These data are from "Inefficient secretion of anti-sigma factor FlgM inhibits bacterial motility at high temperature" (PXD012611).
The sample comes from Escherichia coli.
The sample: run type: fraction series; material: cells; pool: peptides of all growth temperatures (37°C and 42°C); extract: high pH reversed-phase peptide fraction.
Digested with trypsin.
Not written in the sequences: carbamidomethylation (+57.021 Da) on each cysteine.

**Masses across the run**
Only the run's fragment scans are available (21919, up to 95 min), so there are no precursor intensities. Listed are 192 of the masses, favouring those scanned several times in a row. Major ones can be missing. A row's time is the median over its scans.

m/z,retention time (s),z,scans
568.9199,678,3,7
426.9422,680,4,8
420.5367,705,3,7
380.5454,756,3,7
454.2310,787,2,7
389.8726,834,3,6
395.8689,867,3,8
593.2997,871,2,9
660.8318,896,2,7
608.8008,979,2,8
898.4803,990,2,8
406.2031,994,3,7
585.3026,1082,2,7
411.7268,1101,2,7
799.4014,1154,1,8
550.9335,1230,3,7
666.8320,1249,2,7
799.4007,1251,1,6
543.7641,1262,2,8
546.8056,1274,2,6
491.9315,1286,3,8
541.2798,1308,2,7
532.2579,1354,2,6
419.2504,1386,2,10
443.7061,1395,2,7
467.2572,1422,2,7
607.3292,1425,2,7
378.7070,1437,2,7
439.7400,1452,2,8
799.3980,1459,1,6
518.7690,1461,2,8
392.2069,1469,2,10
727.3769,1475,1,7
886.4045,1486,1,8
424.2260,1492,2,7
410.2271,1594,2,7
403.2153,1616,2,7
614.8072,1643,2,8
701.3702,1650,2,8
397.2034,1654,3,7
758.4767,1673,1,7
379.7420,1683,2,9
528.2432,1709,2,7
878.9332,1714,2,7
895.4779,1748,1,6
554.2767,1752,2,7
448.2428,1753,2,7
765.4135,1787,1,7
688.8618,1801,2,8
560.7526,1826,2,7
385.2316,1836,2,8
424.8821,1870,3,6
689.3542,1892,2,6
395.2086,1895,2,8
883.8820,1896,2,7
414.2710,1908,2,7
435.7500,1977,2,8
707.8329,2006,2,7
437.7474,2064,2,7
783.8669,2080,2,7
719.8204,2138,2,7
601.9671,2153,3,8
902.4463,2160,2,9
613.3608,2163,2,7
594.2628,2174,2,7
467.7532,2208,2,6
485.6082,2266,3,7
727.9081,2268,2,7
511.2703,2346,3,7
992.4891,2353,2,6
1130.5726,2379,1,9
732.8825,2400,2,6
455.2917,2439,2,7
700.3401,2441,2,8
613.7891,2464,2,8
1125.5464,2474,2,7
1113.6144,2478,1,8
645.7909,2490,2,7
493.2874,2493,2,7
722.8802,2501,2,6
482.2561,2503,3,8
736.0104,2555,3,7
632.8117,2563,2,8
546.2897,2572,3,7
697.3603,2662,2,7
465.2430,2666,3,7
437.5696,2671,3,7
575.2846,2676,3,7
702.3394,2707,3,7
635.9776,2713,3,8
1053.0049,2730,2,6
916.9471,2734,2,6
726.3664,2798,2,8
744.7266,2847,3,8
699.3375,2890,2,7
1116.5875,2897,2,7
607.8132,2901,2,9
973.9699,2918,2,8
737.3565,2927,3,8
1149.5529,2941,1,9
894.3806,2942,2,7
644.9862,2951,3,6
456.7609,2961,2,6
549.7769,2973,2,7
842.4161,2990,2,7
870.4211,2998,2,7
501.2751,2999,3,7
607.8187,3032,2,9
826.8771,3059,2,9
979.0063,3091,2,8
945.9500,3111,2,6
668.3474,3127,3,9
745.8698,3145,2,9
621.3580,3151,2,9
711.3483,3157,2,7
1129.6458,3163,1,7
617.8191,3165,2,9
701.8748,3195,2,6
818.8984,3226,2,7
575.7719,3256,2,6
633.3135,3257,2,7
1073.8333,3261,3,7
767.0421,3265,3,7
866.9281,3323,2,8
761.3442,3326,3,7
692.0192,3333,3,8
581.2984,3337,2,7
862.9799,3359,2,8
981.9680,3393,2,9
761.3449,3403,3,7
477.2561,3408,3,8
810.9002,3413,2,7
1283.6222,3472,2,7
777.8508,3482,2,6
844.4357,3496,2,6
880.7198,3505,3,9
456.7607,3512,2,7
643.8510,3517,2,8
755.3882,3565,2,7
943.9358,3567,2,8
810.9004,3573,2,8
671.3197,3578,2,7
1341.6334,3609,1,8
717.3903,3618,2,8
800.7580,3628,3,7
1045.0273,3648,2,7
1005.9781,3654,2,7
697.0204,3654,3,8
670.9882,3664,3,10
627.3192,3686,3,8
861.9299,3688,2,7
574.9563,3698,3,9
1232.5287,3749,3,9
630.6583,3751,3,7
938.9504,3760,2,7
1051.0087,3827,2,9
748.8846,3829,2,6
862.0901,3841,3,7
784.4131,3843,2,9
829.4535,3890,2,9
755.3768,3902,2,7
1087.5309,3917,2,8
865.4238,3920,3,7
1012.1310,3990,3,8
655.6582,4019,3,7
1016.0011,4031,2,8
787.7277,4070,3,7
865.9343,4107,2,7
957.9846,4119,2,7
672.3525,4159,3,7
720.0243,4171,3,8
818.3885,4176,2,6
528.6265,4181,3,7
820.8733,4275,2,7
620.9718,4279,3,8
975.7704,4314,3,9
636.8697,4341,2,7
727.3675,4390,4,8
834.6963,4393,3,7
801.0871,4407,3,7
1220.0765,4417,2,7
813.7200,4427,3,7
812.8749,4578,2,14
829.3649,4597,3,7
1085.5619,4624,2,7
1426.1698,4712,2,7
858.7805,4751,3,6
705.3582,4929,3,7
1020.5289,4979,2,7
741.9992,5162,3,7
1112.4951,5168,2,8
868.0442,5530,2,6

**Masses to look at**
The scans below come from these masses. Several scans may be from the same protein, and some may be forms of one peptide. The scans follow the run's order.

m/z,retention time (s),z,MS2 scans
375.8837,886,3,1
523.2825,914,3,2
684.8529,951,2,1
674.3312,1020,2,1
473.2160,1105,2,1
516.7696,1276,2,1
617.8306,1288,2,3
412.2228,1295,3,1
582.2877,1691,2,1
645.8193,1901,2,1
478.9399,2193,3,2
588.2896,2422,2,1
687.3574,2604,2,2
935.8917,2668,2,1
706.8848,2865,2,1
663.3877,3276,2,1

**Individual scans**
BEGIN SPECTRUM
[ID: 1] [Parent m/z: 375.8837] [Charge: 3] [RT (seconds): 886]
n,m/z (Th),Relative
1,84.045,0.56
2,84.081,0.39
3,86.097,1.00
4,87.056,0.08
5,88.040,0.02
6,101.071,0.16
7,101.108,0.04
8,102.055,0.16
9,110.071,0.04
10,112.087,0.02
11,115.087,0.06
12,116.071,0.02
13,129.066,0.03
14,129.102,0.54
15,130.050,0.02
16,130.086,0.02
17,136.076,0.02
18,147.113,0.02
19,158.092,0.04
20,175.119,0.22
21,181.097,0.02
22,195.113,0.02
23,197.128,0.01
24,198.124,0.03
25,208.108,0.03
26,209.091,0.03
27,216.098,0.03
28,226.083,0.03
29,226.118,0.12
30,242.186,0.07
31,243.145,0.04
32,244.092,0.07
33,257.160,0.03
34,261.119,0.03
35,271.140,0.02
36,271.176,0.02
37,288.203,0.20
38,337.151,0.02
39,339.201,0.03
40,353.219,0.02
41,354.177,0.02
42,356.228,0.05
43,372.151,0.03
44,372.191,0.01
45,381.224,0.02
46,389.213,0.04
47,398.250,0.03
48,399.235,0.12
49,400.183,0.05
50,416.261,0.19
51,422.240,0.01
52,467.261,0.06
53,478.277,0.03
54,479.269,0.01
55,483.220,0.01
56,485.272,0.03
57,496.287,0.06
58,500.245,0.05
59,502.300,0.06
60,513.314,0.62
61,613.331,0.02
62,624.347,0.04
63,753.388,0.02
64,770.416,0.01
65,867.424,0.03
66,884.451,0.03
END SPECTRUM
Ions assigned:
* 84.045 = imm. E-H2O
* 84.081 = imm. K-NH3
* 86.097 = imm. L/I
* 87.056 = imm. N
* 101.071 = imm. Q
* 101.108 = imm. K
* 102.055 = imm. E
* 112.087 = imm. R-NH3
* 158.092 = y1-NH3+
* 175.119 = y1+
* 198.124 = int. QP-CO
* 216.098 = int. NE-CO
* 226.083 = int. NE-H2O
* 226.118 = int. QP
* 242.186 = b2+
* 243.145 = int. KN
* 244.092 = int. NE
* 257.160 = y4++
* 271.176 = y2-NH3+
* 288.203 = y2+
* 339.201 = b3-NH3+
* 354.177 = int. QPQ
* 356.228 = b3+
* 372.151 = int. NEQ
* 398.250 = y3-H2O+
* 399.235 = y3-NH3+
* 416.261 = y3+
* 467.261 = b4-H2O+
* 483.220 = int. EQPQ
* 485.272 = b4+
* 496.287 = y4-NH3+
* 500.245 = int. KNEQ
* 513.314 = y4+
* 613.331 = b5+
* 624.347 = y5-NH3+
* 753.388 = y6-NH3+
* 770.416 = y6+
* 867.424 = y7-NH3+
* 884.451 = y7+
ID: LKNEQPQIR
Estimated confidence: high
From: Intermembrane phospholipid transport system binding protein MlaC (mlaC, P0ADV7)

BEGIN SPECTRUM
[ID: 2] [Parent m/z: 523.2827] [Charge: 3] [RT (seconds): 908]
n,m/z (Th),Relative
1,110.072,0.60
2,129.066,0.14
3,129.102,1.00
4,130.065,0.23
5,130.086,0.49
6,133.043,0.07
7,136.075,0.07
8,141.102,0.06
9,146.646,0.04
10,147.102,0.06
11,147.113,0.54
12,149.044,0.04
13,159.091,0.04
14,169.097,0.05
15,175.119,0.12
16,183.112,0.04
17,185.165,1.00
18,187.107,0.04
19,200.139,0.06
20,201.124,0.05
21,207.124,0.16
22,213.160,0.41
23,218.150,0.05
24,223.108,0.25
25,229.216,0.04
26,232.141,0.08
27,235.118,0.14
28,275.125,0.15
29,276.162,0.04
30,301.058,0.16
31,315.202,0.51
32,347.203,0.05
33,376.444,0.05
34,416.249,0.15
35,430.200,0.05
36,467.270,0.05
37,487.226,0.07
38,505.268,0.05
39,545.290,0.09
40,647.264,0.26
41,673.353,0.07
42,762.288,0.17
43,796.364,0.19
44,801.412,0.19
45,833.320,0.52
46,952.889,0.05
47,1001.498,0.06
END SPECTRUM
Ions assigned:
* 129.102 = y1-H2O+
* 130.086 = y1-NH3+
* 147.113 = y1+
* 159.091 = imm. W
* 183.112 = b2-NH3+
* 200.139 = b2+
* 201.124 = y2-NH3+
* 218.150 = y2+
* 315.202 = y3+
* 416.249 = y4+
* 545.290 = y5+
* 673.353 = y6+
* 801.412 = y8+
ID: AKRPWQGAQETPAK
Estimated confidence: high
From: Galactose-1-phosphate uridylyltransferase (galT, P09148)

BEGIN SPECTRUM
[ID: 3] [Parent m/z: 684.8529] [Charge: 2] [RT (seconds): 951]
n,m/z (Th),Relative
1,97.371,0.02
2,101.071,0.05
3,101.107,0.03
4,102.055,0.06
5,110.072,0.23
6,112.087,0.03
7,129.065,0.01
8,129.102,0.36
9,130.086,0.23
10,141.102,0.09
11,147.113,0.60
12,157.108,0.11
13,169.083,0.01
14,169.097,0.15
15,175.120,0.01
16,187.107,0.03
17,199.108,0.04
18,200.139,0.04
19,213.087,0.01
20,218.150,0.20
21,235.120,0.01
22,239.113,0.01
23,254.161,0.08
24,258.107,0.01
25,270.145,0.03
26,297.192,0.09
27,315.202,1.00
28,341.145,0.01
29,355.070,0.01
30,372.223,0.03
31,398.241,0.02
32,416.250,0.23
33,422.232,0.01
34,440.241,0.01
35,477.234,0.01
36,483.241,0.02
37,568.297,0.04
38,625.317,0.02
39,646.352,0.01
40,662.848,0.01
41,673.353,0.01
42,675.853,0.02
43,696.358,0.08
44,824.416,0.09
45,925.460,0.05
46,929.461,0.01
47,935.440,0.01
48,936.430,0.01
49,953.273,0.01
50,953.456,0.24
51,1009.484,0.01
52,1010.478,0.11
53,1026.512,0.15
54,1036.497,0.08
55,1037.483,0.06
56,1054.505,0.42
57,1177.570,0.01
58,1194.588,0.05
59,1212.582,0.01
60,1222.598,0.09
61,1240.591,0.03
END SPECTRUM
Relative to scan 2, the neutral mass is about 199.14 Da lighter. Shared peaks include that scan's y1+, y2+, y3+, y4+ and y6+.
Ions assigned:
* 101.071 = imm. Q
* 101.107 = imm. K
* 102.055 = imm. E
* 112.087 = imm. R-NH3
* 129.065 = int. GA
* 129.102 = y1-H2O+
* 130.086 = y1-NH3+
* 141.102 = int. PA-CO
* 147.113 = y1+
* 169.097 = int. PA
* 199.108 = int. TP
* 200.139 = y2-H2O+
* 218.150 = y2+
* 254.161 = b2+
* 258.107 = int. QE
* 270.145 = int. TPA
* 297.192 = y3-H2O+
* 315.202 = y3+
* 398.241 = y4-H2O+
* 416.250 = y4+
* 422.232 = b3-H2O+
* 440.241 = b3+
* 477.234 = b8++
* 568.297 = b4+
* 625.317 = b5+
* 673.353 = y6+
* 675.853 = p-H2O++
* 696.358 = b6+
* 824.416 = b7+
* 925.460 = a8+
* 929.461 = y9+
* 935.440 = b8-H2O+
* 936.430 = b8-NH3+
* 953.456 = b8+
* 1026.512 = a9+
* 1036.497 = b9-H2O+
* 1037.483 = b9-NH3+
* 1054.505 = b9+
* 1194.588 = y11-H2O+
* 1222.598 = b11+
ID: RPWQGAQETPAK
Estimated confidence: high
From: Galactose-1-phosphate uridylyltransferase (galT, P09148)

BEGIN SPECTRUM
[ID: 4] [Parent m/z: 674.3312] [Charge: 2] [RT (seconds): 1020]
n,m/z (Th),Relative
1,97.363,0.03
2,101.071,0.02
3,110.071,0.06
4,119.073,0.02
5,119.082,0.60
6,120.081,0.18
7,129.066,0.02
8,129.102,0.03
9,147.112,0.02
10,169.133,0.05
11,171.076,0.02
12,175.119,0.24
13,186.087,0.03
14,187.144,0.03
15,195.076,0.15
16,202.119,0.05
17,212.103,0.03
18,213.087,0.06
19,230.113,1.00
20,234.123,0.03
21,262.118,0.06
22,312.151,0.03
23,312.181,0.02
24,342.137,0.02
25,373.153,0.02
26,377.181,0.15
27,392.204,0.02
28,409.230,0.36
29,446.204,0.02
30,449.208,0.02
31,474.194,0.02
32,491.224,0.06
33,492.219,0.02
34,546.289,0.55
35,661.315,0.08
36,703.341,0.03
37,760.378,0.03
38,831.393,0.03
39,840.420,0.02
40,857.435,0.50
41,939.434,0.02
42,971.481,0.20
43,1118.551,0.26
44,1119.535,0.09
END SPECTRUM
Ions assigned:
* 101.071 = imm. Q
* 110.071 = imm. H
* 120.081 = imm. F
* 175.119 = y1+
* 202.119 = a2+
* 212.103 = b2-H2O+
* 213.087 = b2-NH3+
* 230.113 = b2+
* 234.123 = int. FN-CO
* 262.118 = int. FN
* 312.181 = y2+
* 377.181 = b3+
* 392.204 = y3-NH3+
* 409.230 = y3+
* 474.194 = b4-NH3+
* 491.224 = b4+
* 546.289 = y4+
* 661.315 = y5+
* 760.378 = y6+
* 857.435 = y7+
* 939.434 = b8+
* 971.481 = y8+
* 1118.551 = y9+
ID: TQFNPVDHPHR
Estimated confidence: high
From: Galactose-1-phosphate uridylyltransferase (galT, P09148)

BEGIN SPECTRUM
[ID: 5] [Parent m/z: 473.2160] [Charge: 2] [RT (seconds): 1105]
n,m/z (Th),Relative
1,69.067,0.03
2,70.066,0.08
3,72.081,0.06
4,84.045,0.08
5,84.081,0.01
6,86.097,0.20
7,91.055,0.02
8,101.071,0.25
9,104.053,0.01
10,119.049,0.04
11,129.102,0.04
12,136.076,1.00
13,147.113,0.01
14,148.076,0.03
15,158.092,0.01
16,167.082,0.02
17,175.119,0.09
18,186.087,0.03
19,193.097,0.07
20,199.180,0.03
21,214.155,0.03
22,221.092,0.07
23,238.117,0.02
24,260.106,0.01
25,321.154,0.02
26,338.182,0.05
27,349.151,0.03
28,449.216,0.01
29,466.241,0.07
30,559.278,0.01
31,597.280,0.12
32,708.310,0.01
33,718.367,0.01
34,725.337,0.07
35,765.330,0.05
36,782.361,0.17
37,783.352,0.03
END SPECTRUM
Ions assigned:
* 84.045 = imm. Q-NH3
* 101.071 = imm. Q
* 104.053 = imm. M
* 136.076 = imm. Y
* 158.092 = y1-NH3+
* 175.119 = y1+
* 186.087 = int. GQ
* 193.097 = a2+
* 221.092 = b2+
* 260.106 = int. QM
* 321.154 = a3+
* 338.182 = y2+
* 349.151 = b3+
* 449.216 = y3-NH3+
* 466.241 = y3+
* 597.280 = y4+
* 708.310 = y5-NH3+
* 725.337 = y5+
* 765.330 = y6-NH3+
* 782.361 = y6+
ID: YGQMQYR
Estimated confidence: high
From: L-glyceraldehyde 3-phosphate reductase (gpr, Q8X529)

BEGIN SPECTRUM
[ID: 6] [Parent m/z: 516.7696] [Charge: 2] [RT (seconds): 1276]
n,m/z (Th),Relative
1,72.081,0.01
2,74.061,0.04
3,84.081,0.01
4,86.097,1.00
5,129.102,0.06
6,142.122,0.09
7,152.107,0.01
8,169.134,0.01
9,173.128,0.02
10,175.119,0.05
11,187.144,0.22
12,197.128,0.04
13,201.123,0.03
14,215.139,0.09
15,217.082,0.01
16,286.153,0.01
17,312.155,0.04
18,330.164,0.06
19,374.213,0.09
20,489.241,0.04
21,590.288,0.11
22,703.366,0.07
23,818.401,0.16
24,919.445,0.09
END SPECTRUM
Ions assigned:
* 74.061 = imm. T
* 86.097 = imm. L/I
* 175.119 = y1+
* 187.144 = a2+
* 197.128 = b2-H2O+
* 215.139 = b2+
* 217.082 = int. TD
* 286.153 = y2-NH3+
* 312.155 = b3-H2O+
* 330.164 = b3+
* 374.213 = y3+
* 489.241 = y4+
* 590.288 = y5+
* 703.366 = y6+
* 818.401 = y7+
* 919.445 = y8+
ID: ITDLTDAQR
Estimated confidence: high
From: Galactose-1-phosphate uridylyltransferase (galT, P09148)

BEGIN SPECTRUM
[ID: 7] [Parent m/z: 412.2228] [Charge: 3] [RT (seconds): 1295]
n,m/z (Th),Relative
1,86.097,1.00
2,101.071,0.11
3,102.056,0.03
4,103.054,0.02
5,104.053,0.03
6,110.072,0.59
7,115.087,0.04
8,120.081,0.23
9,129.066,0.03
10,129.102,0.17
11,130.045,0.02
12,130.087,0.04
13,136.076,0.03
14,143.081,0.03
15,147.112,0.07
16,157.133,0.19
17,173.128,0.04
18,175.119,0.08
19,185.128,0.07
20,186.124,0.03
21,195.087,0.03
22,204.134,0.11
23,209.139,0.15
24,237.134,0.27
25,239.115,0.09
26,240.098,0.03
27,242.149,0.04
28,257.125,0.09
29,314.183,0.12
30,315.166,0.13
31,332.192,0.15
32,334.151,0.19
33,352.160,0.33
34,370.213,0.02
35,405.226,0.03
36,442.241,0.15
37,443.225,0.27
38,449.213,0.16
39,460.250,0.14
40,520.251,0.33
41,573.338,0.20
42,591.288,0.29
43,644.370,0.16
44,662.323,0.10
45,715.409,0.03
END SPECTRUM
Ions assigned:
* 86.097 = imm. L/I
* 101.071 = imm. Q
* 110.072 = imm. H
* 115.087 = int. AA-CO
* 129.102 = y1-H2O+
* 130.087 = y1-NH3+
* 143.081 = int. AA
* 147.112 = y1+
* 157.133 = int. AI-CO
* 185.128 = int. AI
* 186.124 = y2-H2O+
* 204.134 = y2+
* 209.139 = a2+
* 237.134 = b2+
* 242.149 = int. IQ
* 257.125 = int. QQ
* 314.183 = y3-H2O+
* 315.166 = y3-NH3+
* 332.192 = y3+
* 334.151 = b3-H2O+
* 352.160 = b3+
* 442.241 = y4-H2O+
* 443.225 = y4-NH3+
* 449.213 = b4+
* 460.250 = y4+
* 520.251 = b5+
* 573.338 = y5+
* 591.288 = b6+
* 644.370 = y6+
* 662.323 = b7+
* 715.409 = y7+
ID: HVDPAAAIQQGK
Estimated confidence: high
From: Fumarate reductase iron-sulfur subunit (frdB, P0AC49)

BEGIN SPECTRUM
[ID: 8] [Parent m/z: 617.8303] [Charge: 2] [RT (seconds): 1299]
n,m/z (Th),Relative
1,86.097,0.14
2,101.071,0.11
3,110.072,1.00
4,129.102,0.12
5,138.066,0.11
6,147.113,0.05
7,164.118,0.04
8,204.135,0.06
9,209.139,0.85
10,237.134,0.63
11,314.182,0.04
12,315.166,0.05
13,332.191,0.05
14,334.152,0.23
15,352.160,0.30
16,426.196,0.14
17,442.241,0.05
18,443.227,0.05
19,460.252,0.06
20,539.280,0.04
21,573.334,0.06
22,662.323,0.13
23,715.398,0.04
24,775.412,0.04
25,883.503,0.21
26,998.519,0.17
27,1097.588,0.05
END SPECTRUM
The same neutral mass as scan 7, at another charge and at about the same time. The peaks in common include scan 7's b3+, b7+, y1+, y2+, y3+, y4+, y5+ and y7+.
Ions assigned:
* 86.097 = imm. L/I
* 101.071 = imm. Q
* 110.072 = imm. H
* 129.102 = y1-H2O+
* 147.113 = y1+
* 204.135 = y2+
* 209.139 = a2+
* 237.134 = b2+
* 314.182 = y6-NH3++
* 315.166 = y3-NH3+
* 332.191 = y3+
* 334.152 = b3-H2O+
* 352.160 = b3+
* 442.241 = y4-H2O+
* 443.227 = y4-NH3+
* 460.252 = y4+
* 573.334 = y5+
* 662.323 = b7+
* 715.398 = y7+
* 775.412 = b8+
* 883.503 = y9+
* 998.519 = y10+
* 1097.588 = y11+
ID: HVDPAAAIQQGK
Estimated confidence: high
From: Fumarate reductase iron-sulfur subunit (frdB, P0AC49)

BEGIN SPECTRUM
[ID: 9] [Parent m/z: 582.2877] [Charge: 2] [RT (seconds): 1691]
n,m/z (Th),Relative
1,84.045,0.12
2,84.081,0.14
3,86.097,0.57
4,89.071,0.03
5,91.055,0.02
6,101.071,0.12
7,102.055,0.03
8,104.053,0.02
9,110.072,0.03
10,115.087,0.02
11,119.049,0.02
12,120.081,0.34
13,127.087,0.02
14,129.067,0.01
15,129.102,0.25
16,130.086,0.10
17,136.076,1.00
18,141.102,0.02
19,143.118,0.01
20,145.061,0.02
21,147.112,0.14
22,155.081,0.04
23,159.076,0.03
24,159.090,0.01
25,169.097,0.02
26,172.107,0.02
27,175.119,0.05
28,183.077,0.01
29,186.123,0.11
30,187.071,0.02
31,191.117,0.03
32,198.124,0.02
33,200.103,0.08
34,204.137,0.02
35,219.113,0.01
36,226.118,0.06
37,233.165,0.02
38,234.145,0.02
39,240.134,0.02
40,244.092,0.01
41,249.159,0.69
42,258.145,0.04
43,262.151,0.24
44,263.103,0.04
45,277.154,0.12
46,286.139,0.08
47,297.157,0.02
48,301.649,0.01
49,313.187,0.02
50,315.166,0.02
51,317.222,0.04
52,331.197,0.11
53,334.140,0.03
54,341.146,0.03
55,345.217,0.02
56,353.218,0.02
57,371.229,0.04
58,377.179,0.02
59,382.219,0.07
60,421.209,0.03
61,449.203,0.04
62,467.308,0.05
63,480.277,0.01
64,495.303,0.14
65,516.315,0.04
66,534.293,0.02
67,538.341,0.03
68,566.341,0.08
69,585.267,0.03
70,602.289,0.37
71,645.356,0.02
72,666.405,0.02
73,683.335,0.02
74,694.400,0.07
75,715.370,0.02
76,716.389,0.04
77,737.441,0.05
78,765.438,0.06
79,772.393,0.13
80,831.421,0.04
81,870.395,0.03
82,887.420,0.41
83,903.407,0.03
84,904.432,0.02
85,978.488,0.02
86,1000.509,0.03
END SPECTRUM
Ions assigned:
* 84.045 = imm. E-H2O
* 86.097 = imm. L/I
* 102.055 = imm. E
* 136.076 = imm. Y
* 175.119 = y1+
* 249.159 = a2+
* 262.151 = y2+
* 277.154 = b2+
* 377.179 = y3+
* 585.267 = y5-H2O+
* 870.395 = y8-NH3+
* 887.420 = y8+
* 1000.509 = y9+
ID: YLNGIPEDSR
Estimated confidence: fairly high
From: L-glyceraldehyde 3-phosphate reductase (gpr, Q8X529)
Likely interfering peptide: RGPAIAQAFDAEGKPSK, 3+, precursor 581.64. Ions: y1+ 147.112, y2+ 234.145, y3+ 331.197, b4+ 382.219, b5+ 495.303, y5+ 516.315, b6+ 566.341, y6+ 645.356, b7+ 694.400, y7+ 716.389, b8+ 765.438, y8+ 831.421, y9+ 978.488

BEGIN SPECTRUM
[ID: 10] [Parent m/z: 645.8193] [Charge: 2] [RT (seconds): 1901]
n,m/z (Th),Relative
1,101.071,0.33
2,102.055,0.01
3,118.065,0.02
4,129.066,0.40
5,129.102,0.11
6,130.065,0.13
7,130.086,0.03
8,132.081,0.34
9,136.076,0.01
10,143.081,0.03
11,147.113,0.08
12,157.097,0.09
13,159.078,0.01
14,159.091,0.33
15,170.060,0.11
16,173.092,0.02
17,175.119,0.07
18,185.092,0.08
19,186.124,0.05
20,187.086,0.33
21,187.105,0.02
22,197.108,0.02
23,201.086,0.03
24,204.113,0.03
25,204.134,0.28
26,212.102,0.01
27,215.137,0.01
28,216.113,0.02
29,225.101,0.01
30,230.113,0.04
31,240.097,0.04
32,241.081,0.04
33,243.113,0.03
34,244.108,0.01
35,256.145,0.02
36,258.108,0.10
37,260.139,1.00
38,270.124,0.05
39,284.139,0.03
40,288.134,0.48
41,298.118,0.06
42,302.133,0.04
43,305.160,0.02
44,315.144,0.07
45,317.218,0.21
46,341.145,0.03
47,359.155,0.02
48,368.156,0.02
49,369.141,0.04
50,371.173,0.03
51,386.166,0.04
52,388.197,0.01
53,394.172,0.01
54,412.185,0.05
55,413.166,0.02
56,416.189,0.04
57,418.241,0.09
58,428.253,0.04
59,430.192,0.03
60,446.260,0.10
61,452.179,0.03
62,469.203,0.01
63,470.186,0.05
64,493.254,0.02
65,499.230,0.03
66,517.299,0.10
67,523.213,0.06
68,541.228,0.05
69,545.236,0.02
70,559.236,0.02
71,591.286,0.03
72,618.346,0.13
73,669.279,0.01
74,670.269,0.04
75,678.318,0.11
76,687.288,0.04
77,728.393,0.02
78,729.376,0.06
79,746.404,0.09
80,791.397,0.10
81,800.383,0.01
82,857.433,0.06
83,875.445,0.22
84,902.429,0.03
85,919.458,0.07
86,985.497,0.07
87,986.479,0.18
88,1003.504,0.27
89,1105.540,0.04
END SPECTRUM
Ions assigned:
* 101.071 = imm. Q
* 102.055 = imm. E
* 129.102 = y1-H2O+
* 130.086 = y1-NH3+
* 147.113 = y1+
* 159.091 = imm. W
* 173.092 = int. TA
* 186.124 = y2-H2O+
* 187.105 = y2-NH3+
* 201.086 = int. AE
* 204.134 = y2+
* 212.102 = int. QT-H2O
* 230.113 = int. QT
* 240.097 = int. QE-H2O
* 258.108 = int. QE
* 260.139 = a2+
* 270.124 = b2-H2O+
* 288.134 = b2+
* 302.133 = int. TAE
* 315.144 = int. WQ
* 317.218 = y3+
* 341.145 = int. EQT-H2O
* 359.155 = int. EQT
* 368.156 = int. QEQ-H2O
* 386.166 = int. QEQ
* 388.197 = a3+
* 416.189 = b3+
* 428.253 = y4-H2O+
* 430.192 = int. EQTA
* 446.260 = y4+
* 493.254 = y9-H2O++
* 517.299 = y5+
* 545.236 = b4+
* 618.346 = y6+
* 728.393 = y7-H2O+
* 729.376 = y7-NH3+
* 746.404 = y7+
* 857.433 = y8-H2O+
* 875.445 = y8+
* 985.497 = y9-H2O+
* 986.479 = y9-NH3+
* 1003.504 = y9+
ID: TWQEQTAELGK
Estimated confidence: high
From: Galactose-1-phosphate uridylyltransferase (galT, P09148)

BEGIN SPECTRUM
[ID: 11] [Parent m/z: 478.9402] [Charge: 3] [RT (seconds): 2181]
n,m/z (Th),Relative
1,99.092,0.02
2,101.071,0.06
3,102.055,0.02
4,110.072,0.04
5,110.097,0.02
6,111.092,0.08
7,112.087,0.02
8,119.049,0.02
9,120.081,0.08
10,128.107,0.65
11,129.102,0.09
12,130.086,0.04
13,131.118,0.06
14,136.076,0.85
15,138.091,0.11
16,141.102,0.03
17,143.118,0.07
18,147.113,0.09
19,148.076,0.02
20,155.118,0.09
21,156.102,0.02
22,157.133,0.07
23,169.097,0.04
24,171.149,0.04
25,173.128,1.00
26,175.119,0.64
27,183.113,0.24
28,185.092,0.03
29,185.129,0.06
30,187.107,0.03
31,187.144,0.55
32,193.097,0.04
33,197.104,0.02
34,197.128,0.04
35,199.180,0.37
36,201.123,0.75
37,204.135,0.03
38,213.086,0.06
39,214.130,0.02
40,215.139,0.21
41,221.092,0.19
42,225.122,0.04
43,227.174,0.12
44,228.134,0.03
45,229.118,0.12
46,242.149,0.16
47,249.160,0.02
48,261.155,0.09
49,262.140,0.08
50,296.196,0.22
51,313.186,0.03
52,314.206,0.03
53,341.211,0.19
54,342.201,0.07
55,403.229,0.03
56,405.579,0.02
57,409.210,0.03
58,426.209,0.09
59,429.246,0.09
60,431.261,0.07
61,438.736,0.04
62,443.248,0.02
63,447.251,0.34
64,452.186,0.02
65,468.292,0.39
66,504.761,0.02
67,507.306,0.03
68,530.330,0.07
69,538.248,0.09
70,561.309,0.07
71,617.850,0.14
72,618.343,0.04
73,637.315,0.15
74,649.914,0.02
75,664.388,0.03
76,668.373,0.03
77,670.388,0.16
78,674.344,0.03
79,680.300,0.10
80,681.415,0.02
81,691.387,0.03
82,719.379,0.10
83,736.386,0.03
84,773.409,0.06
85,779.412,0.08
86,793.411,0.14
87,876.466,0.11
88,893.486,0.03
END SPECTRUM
Ions assigned:
* 112.087 = imm. R-NH3
* 173.128 = a2+
* 175.119 = y1+
* 183.113 = b2-H2O+
* 185.092 = int. DP-CO
* 187.144 = int. TI-CO
* 197.128 = int. PV
* 199.180 = int. II-CO
* 201.123 = b2+
* 213.086 = int. DP
* 214.130 = int. GR
* 215.139 = int. TI
* 227.174 = int. II
* 229.118 = int. ID
* 296.196 = b3-H2O+
* 314.206 = b3+
* 341.211 = y6++
* 342.201 = int. IID
* 426.209 = int. PN[Deamidated]GR
* 438.736 = y8-NH3++
* 443.248 = int. TIID
* 447.251 = y8++
* 468.292 = y4+
* 504.761 = y9++
* 561.309 = y10++
* 617.850 = y11++
* 664.388 = y6-NH3+
* 668.373 = y12++
* 681.415 = y6+
* 736.386 = b7-H2O+
* 779.412 = y7-NH3+
* 793.411 = b8-H2O+
* 876.466 = y8-NH3+
* 893.486 = y8+
ID: VTIIDPN[Deamidated]GRPPVR
Estimated confidence: high
From: Intermembrane phospholipid transport system binding protein MlaC (mlaC, P0ADV7)

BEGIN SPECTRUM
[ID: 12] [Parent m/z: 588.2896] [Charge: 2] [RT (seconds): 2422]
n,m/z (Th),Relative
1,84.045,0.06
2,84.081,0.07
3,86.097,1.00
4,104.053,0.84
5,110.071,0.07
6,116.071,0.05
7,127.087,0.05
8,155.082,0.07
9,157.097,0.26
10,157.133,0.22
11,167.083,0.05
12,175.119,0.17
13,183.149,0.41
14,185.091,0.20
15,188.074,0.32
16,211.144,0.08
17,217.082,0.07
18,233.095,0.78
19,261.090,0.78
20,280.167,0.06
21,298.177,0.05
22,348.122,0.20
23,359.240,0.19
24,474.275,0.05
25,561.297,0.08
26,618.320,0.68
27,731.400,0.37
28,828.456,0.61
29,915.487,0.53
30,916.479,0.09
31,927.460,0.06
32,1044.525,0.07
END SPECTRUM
Ions assigned:
* 84.045 = imm. E-H2O
* 86.097 = imm. L/I
* 104.053 = imm. M
* 157.097 = int. SP-CO
* 167.083 = int. SP-H2O
* 175.119 = y1+
* 183.149 = int. PL-CO
* 185.091 = int. SP
* 211.144 = int. PL
* 217.082 = int. ES
* 233.095 = a2+
* 261.090 = b2+
* 280.167 = int. SPL-H2O
* 298.177 = int. SPL
* 348.122 = b3+
* 359.240 = y3+
* 561.297 = y5+
* 618.320 = y6+
* 731.400 = y7+
* 828.456 = y8+
* 915.487 = y9+
* 1044.525 = y10+
ID: MESPLGSDLAR
Estimated confidence: high
From: Transcriptional regulator SlyA (slyA, P0A8W3)

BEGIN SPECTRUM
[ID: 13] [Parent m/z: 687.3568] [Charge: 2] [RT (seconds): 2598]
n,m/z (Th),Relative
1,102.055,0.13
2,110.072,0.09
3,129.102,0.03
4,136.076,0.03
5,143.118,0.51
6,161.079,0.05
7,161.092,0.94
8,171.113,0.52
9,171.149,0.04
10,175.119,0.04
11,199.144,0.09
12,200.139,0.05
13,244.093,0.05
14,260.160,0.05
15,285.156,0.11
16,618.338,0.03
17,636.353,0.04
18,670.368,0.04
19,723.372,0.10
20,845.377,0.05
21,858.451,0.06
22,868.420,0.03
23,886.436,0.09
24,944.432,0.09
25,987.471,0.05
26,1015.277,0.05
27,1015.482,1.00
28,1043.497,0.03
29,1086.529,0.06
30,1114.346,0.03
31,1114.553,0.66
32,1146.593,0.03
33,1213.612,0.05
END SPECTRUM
Ions assigned:
* 102.055 = imm. E
* 110.072 = imm. H
* 136.076 = imm. Y
* 143.118 = a2+
* 161.092 = y2+
* 171.113 = b2+
* 171.149 = int. VV-CO
* 199.144 = int. VV
* 260.160 = y3+
* 285.156 = b3+
* 618.338 = b6-H2O+
* 636.353 = b6+
* 723.372 = b7+
* 858.451 = a8+
* 886.436 = b8+
* 1015.482 = b9+
* 1114.553 = b10+
* 1213.612 = b11+
ID: AVNITHSYEVVAA
Estimated confidence: high
From: Protein YhfA (yhfA, P0ADX3)

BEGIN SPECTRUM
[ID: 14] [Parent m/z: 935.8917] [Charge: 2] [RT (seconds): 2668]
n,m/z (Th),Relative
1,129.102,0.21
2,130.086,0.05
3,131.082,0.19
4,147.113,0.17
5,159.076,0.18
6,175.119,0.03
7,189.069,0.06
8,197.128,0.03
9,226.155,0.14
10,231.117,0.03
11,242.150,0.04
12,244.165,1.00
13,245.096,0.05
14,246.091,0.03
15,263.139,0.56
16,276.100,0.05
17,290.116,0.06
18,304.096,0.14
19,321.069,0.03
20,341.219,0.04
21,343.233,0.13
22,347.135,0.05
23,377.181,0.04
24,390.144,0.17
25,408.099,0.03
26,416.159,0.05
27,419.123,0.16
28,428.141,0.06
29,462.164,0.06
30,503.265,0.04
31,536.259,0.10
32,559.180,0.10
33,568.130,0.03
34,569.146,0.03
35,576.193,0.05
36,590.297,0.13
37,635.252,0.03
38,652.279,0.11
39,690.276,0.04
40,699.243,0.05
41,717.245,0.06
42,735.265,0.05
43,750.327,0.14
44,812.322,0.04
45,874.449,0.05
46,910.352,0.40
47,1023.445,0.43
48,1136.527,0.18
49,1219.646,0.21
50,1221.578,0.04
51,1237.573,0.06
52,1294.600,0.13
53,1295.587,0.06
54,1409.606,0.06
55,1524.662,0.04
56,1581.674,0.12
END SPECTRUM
Ions assigned:
* 129.102 = y1-H2O+
* 130.086 = y1-NH3+
* 131.082 = a2+
* 147.113 = y1+
* 159.076 = b2+
* 189.069 = int. MG
* 197.128 = int. VP
* 226.155 = y2-H2O+
* 244.165 = y2+
* 290.116 = b3+
* 304.096 = int. MGD
* 321.069 = int. CC
* 343.233 = y3+
* 347.135 = b4+
* 408.099 = int. CCS
* 419.123 = int. MGDD
* 462.164 = b5+
* 503.265 = y4+
* 559.180 = b6-H2O+
* 568.130 = int. CCSC
* 590.297 = y5+
* 717.245 = b8-H2O+
* 735.265 = b8+
* 750.327 = y6+
* 910.352 = y7+
* 1023.445 = y8+
* 1136.527 = y9+
* 1237.573 = y10+
* 1294.600 = y11+
* 1409.606 = y12+
* 1524.662 = y13+
* 1581.674 = y14+
ID: SAMGDDGTILCCSCVPK
Estimated confidence: high
From: Uncharacterized protein YcbX (ycbX, P75863)

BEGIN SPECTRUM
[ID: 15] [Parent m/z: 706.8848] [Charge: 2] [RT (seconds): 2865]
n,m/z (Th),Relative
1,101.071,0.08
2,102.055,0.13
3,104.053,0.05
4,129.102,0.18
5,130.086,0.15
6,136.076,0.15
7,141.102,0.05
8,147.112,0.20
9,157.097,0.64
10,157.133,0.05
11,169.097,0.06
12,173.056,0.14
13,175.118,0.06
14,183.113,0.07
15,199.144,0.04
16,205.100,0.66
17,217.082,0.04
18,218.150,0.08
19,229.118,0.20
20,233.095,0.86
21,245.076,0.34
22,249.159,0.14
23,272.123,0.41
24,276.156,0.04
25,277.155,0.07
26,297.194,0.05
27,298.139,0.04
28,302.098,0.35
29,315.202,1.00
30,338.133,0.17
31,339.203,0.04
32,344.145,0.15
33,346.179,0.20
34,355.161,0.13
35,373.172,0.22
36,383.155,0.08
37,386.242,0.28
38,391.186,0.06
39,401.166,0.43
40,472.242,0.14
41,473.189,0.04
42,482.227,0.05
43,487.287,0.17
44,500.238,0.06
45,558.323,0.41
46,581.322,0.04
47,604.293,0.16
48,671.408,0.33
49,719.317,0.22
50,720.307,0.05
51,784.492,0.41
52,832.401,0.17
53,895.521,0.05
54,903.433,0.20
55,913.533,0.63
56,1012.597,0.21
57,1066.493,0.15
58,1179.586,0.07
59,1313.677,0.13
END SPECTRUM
Ions assigned:
* 102.055 = imm. E
* 129.102 = a2+
* 130.086 = y1-NH3+
* 141.102 = int. AP-CO
* 147.112 = y1+
* 157.097 = b2+
* 169.097 = int. AP
* 173.056 = int. GD
* 217.082 = int. DE-CO
* 218.150 = y2+
* 229.118 = int. EV
* 245.076 = int. DE
* 272.123 = b3+
* 297.194 = y3-H2O+
* 302.098 = int. GDE
* 315.202 = y3+
* 344.145 = int. DEV
* 373.172 = a4+
* 383.155 = b4-H2O+
* 386.242 = y4+
* 401.166 = b4+
* 472.242 = a5+
* 473.189 = int. DEVE
* 482.227 = b5-H2O+
* 487.287 = y5+
* 500.238 = b5+
* 558.323 = y6+
* 671.408 = y7+
* 784.492 = y8+
* 895.521 = y9-H2O+
* 913.533 = y9+
* 1012.597 = y10+
ID: VGDEVEILATAPAK
Estimated confidence: high
From: Uncharacterized protein YcbX (ycbX, P75863)

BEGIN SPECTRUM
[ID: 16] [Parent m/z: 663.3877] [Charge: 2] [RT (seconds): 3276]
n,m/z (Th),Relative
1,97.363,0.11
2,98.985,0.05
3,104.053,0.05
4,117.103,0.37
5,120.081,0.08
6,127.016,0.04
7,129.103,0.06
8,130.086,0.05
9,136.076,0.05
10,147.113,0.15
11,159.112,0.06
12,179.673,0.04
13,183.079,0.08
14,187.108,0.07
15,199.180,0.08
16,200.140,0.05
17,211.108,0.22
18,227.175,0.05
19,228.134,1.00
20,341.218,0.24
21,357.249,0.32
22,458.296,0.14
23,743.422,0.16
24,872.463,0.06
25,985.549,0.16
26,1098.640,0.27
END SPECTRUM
Ions assigned:
* 129.103 = y1-H2O+
* 130.086 = y1-NH3+
* 147.113 = y1+
* 199.180 = int. LL-CO
* 200.140 = a2+
* 211.108 = b2-NH3+
* 227.175 = int. LL
* 228.134 = b2+
* 341.218 = b3+
* 357.249 = y3+
* 458.296 = y4+
* 743.422 = y7+
* 872.463 = y8+
* 985.549 = y9+
* 1098.640 = y10+
ID: VQLLEGEVTPLK
Estimated confidence: high
From: Uncharacterized protein YcbX (ycbX, P75863)

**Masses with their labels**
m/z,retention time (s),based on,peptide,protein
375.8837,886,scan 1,LKNEQPQIR,mlaC
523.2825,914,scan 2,AKRPWQGAQETPAK,galT
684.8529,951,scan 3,RPWQGAQETPAK,galT
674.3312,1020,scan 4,TQFNPVDHPHR,galT
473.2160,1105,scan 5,YGQMQYR,gpr
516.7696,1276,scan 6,ITDLTDAQR,galT
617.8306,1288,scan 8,HVDPAAAIQQGK,frdB
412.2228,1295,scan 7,HVDPAAAIQQGK,frdB
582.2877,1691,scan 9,YLNGIPEDSR,gpr
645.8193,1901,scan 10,TWQEQTAELGK,galT
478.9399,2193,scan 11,VTIIDPN[Deamidated]GRPPVR,mlaC
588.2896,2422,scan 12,MESPLGSDLAR,slyA
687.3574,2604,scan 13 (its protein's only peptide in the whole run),AVNITHSYEVVAA,yhfA (rests on one peptide)
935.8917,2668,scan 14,SAMGDDGTILCCSCVPK,ycbX
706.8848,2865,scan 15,VGDEVEILATAPAK,ycbX
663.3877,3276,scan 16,VQLLEGEVTPLK,ycbX

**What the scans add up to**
- Scans 1 and 11: 2 peptides of Intermembrane phospholipid transport system binding protein MlaC (mlaC, P0ADV7). These scans cover residues 42-50 and 135-147 of its 211 residues.
- Scans 2, 3, 4, 6 and 10: 5 peptides of Galactose-1-phosphate uridylyltransferase (galT, P09148). These scans cover residues 2-12, 29-42, 133-143 and 244-252 of its 348 residues.
- Scans 5 and 9: 2 peptides of L-glyceraldehyde 3-phosphate reductase (gpr, Q8X529). These scans cover residues 10-16 and 234-243 of its 346 residues.
- Scans 14, 15 and 16: 3 peptides of Uncharacterized protein YcbX (ycbX, P75863). These scans cover residues 257-270, 333-344 and 346-362 of its 369 residues.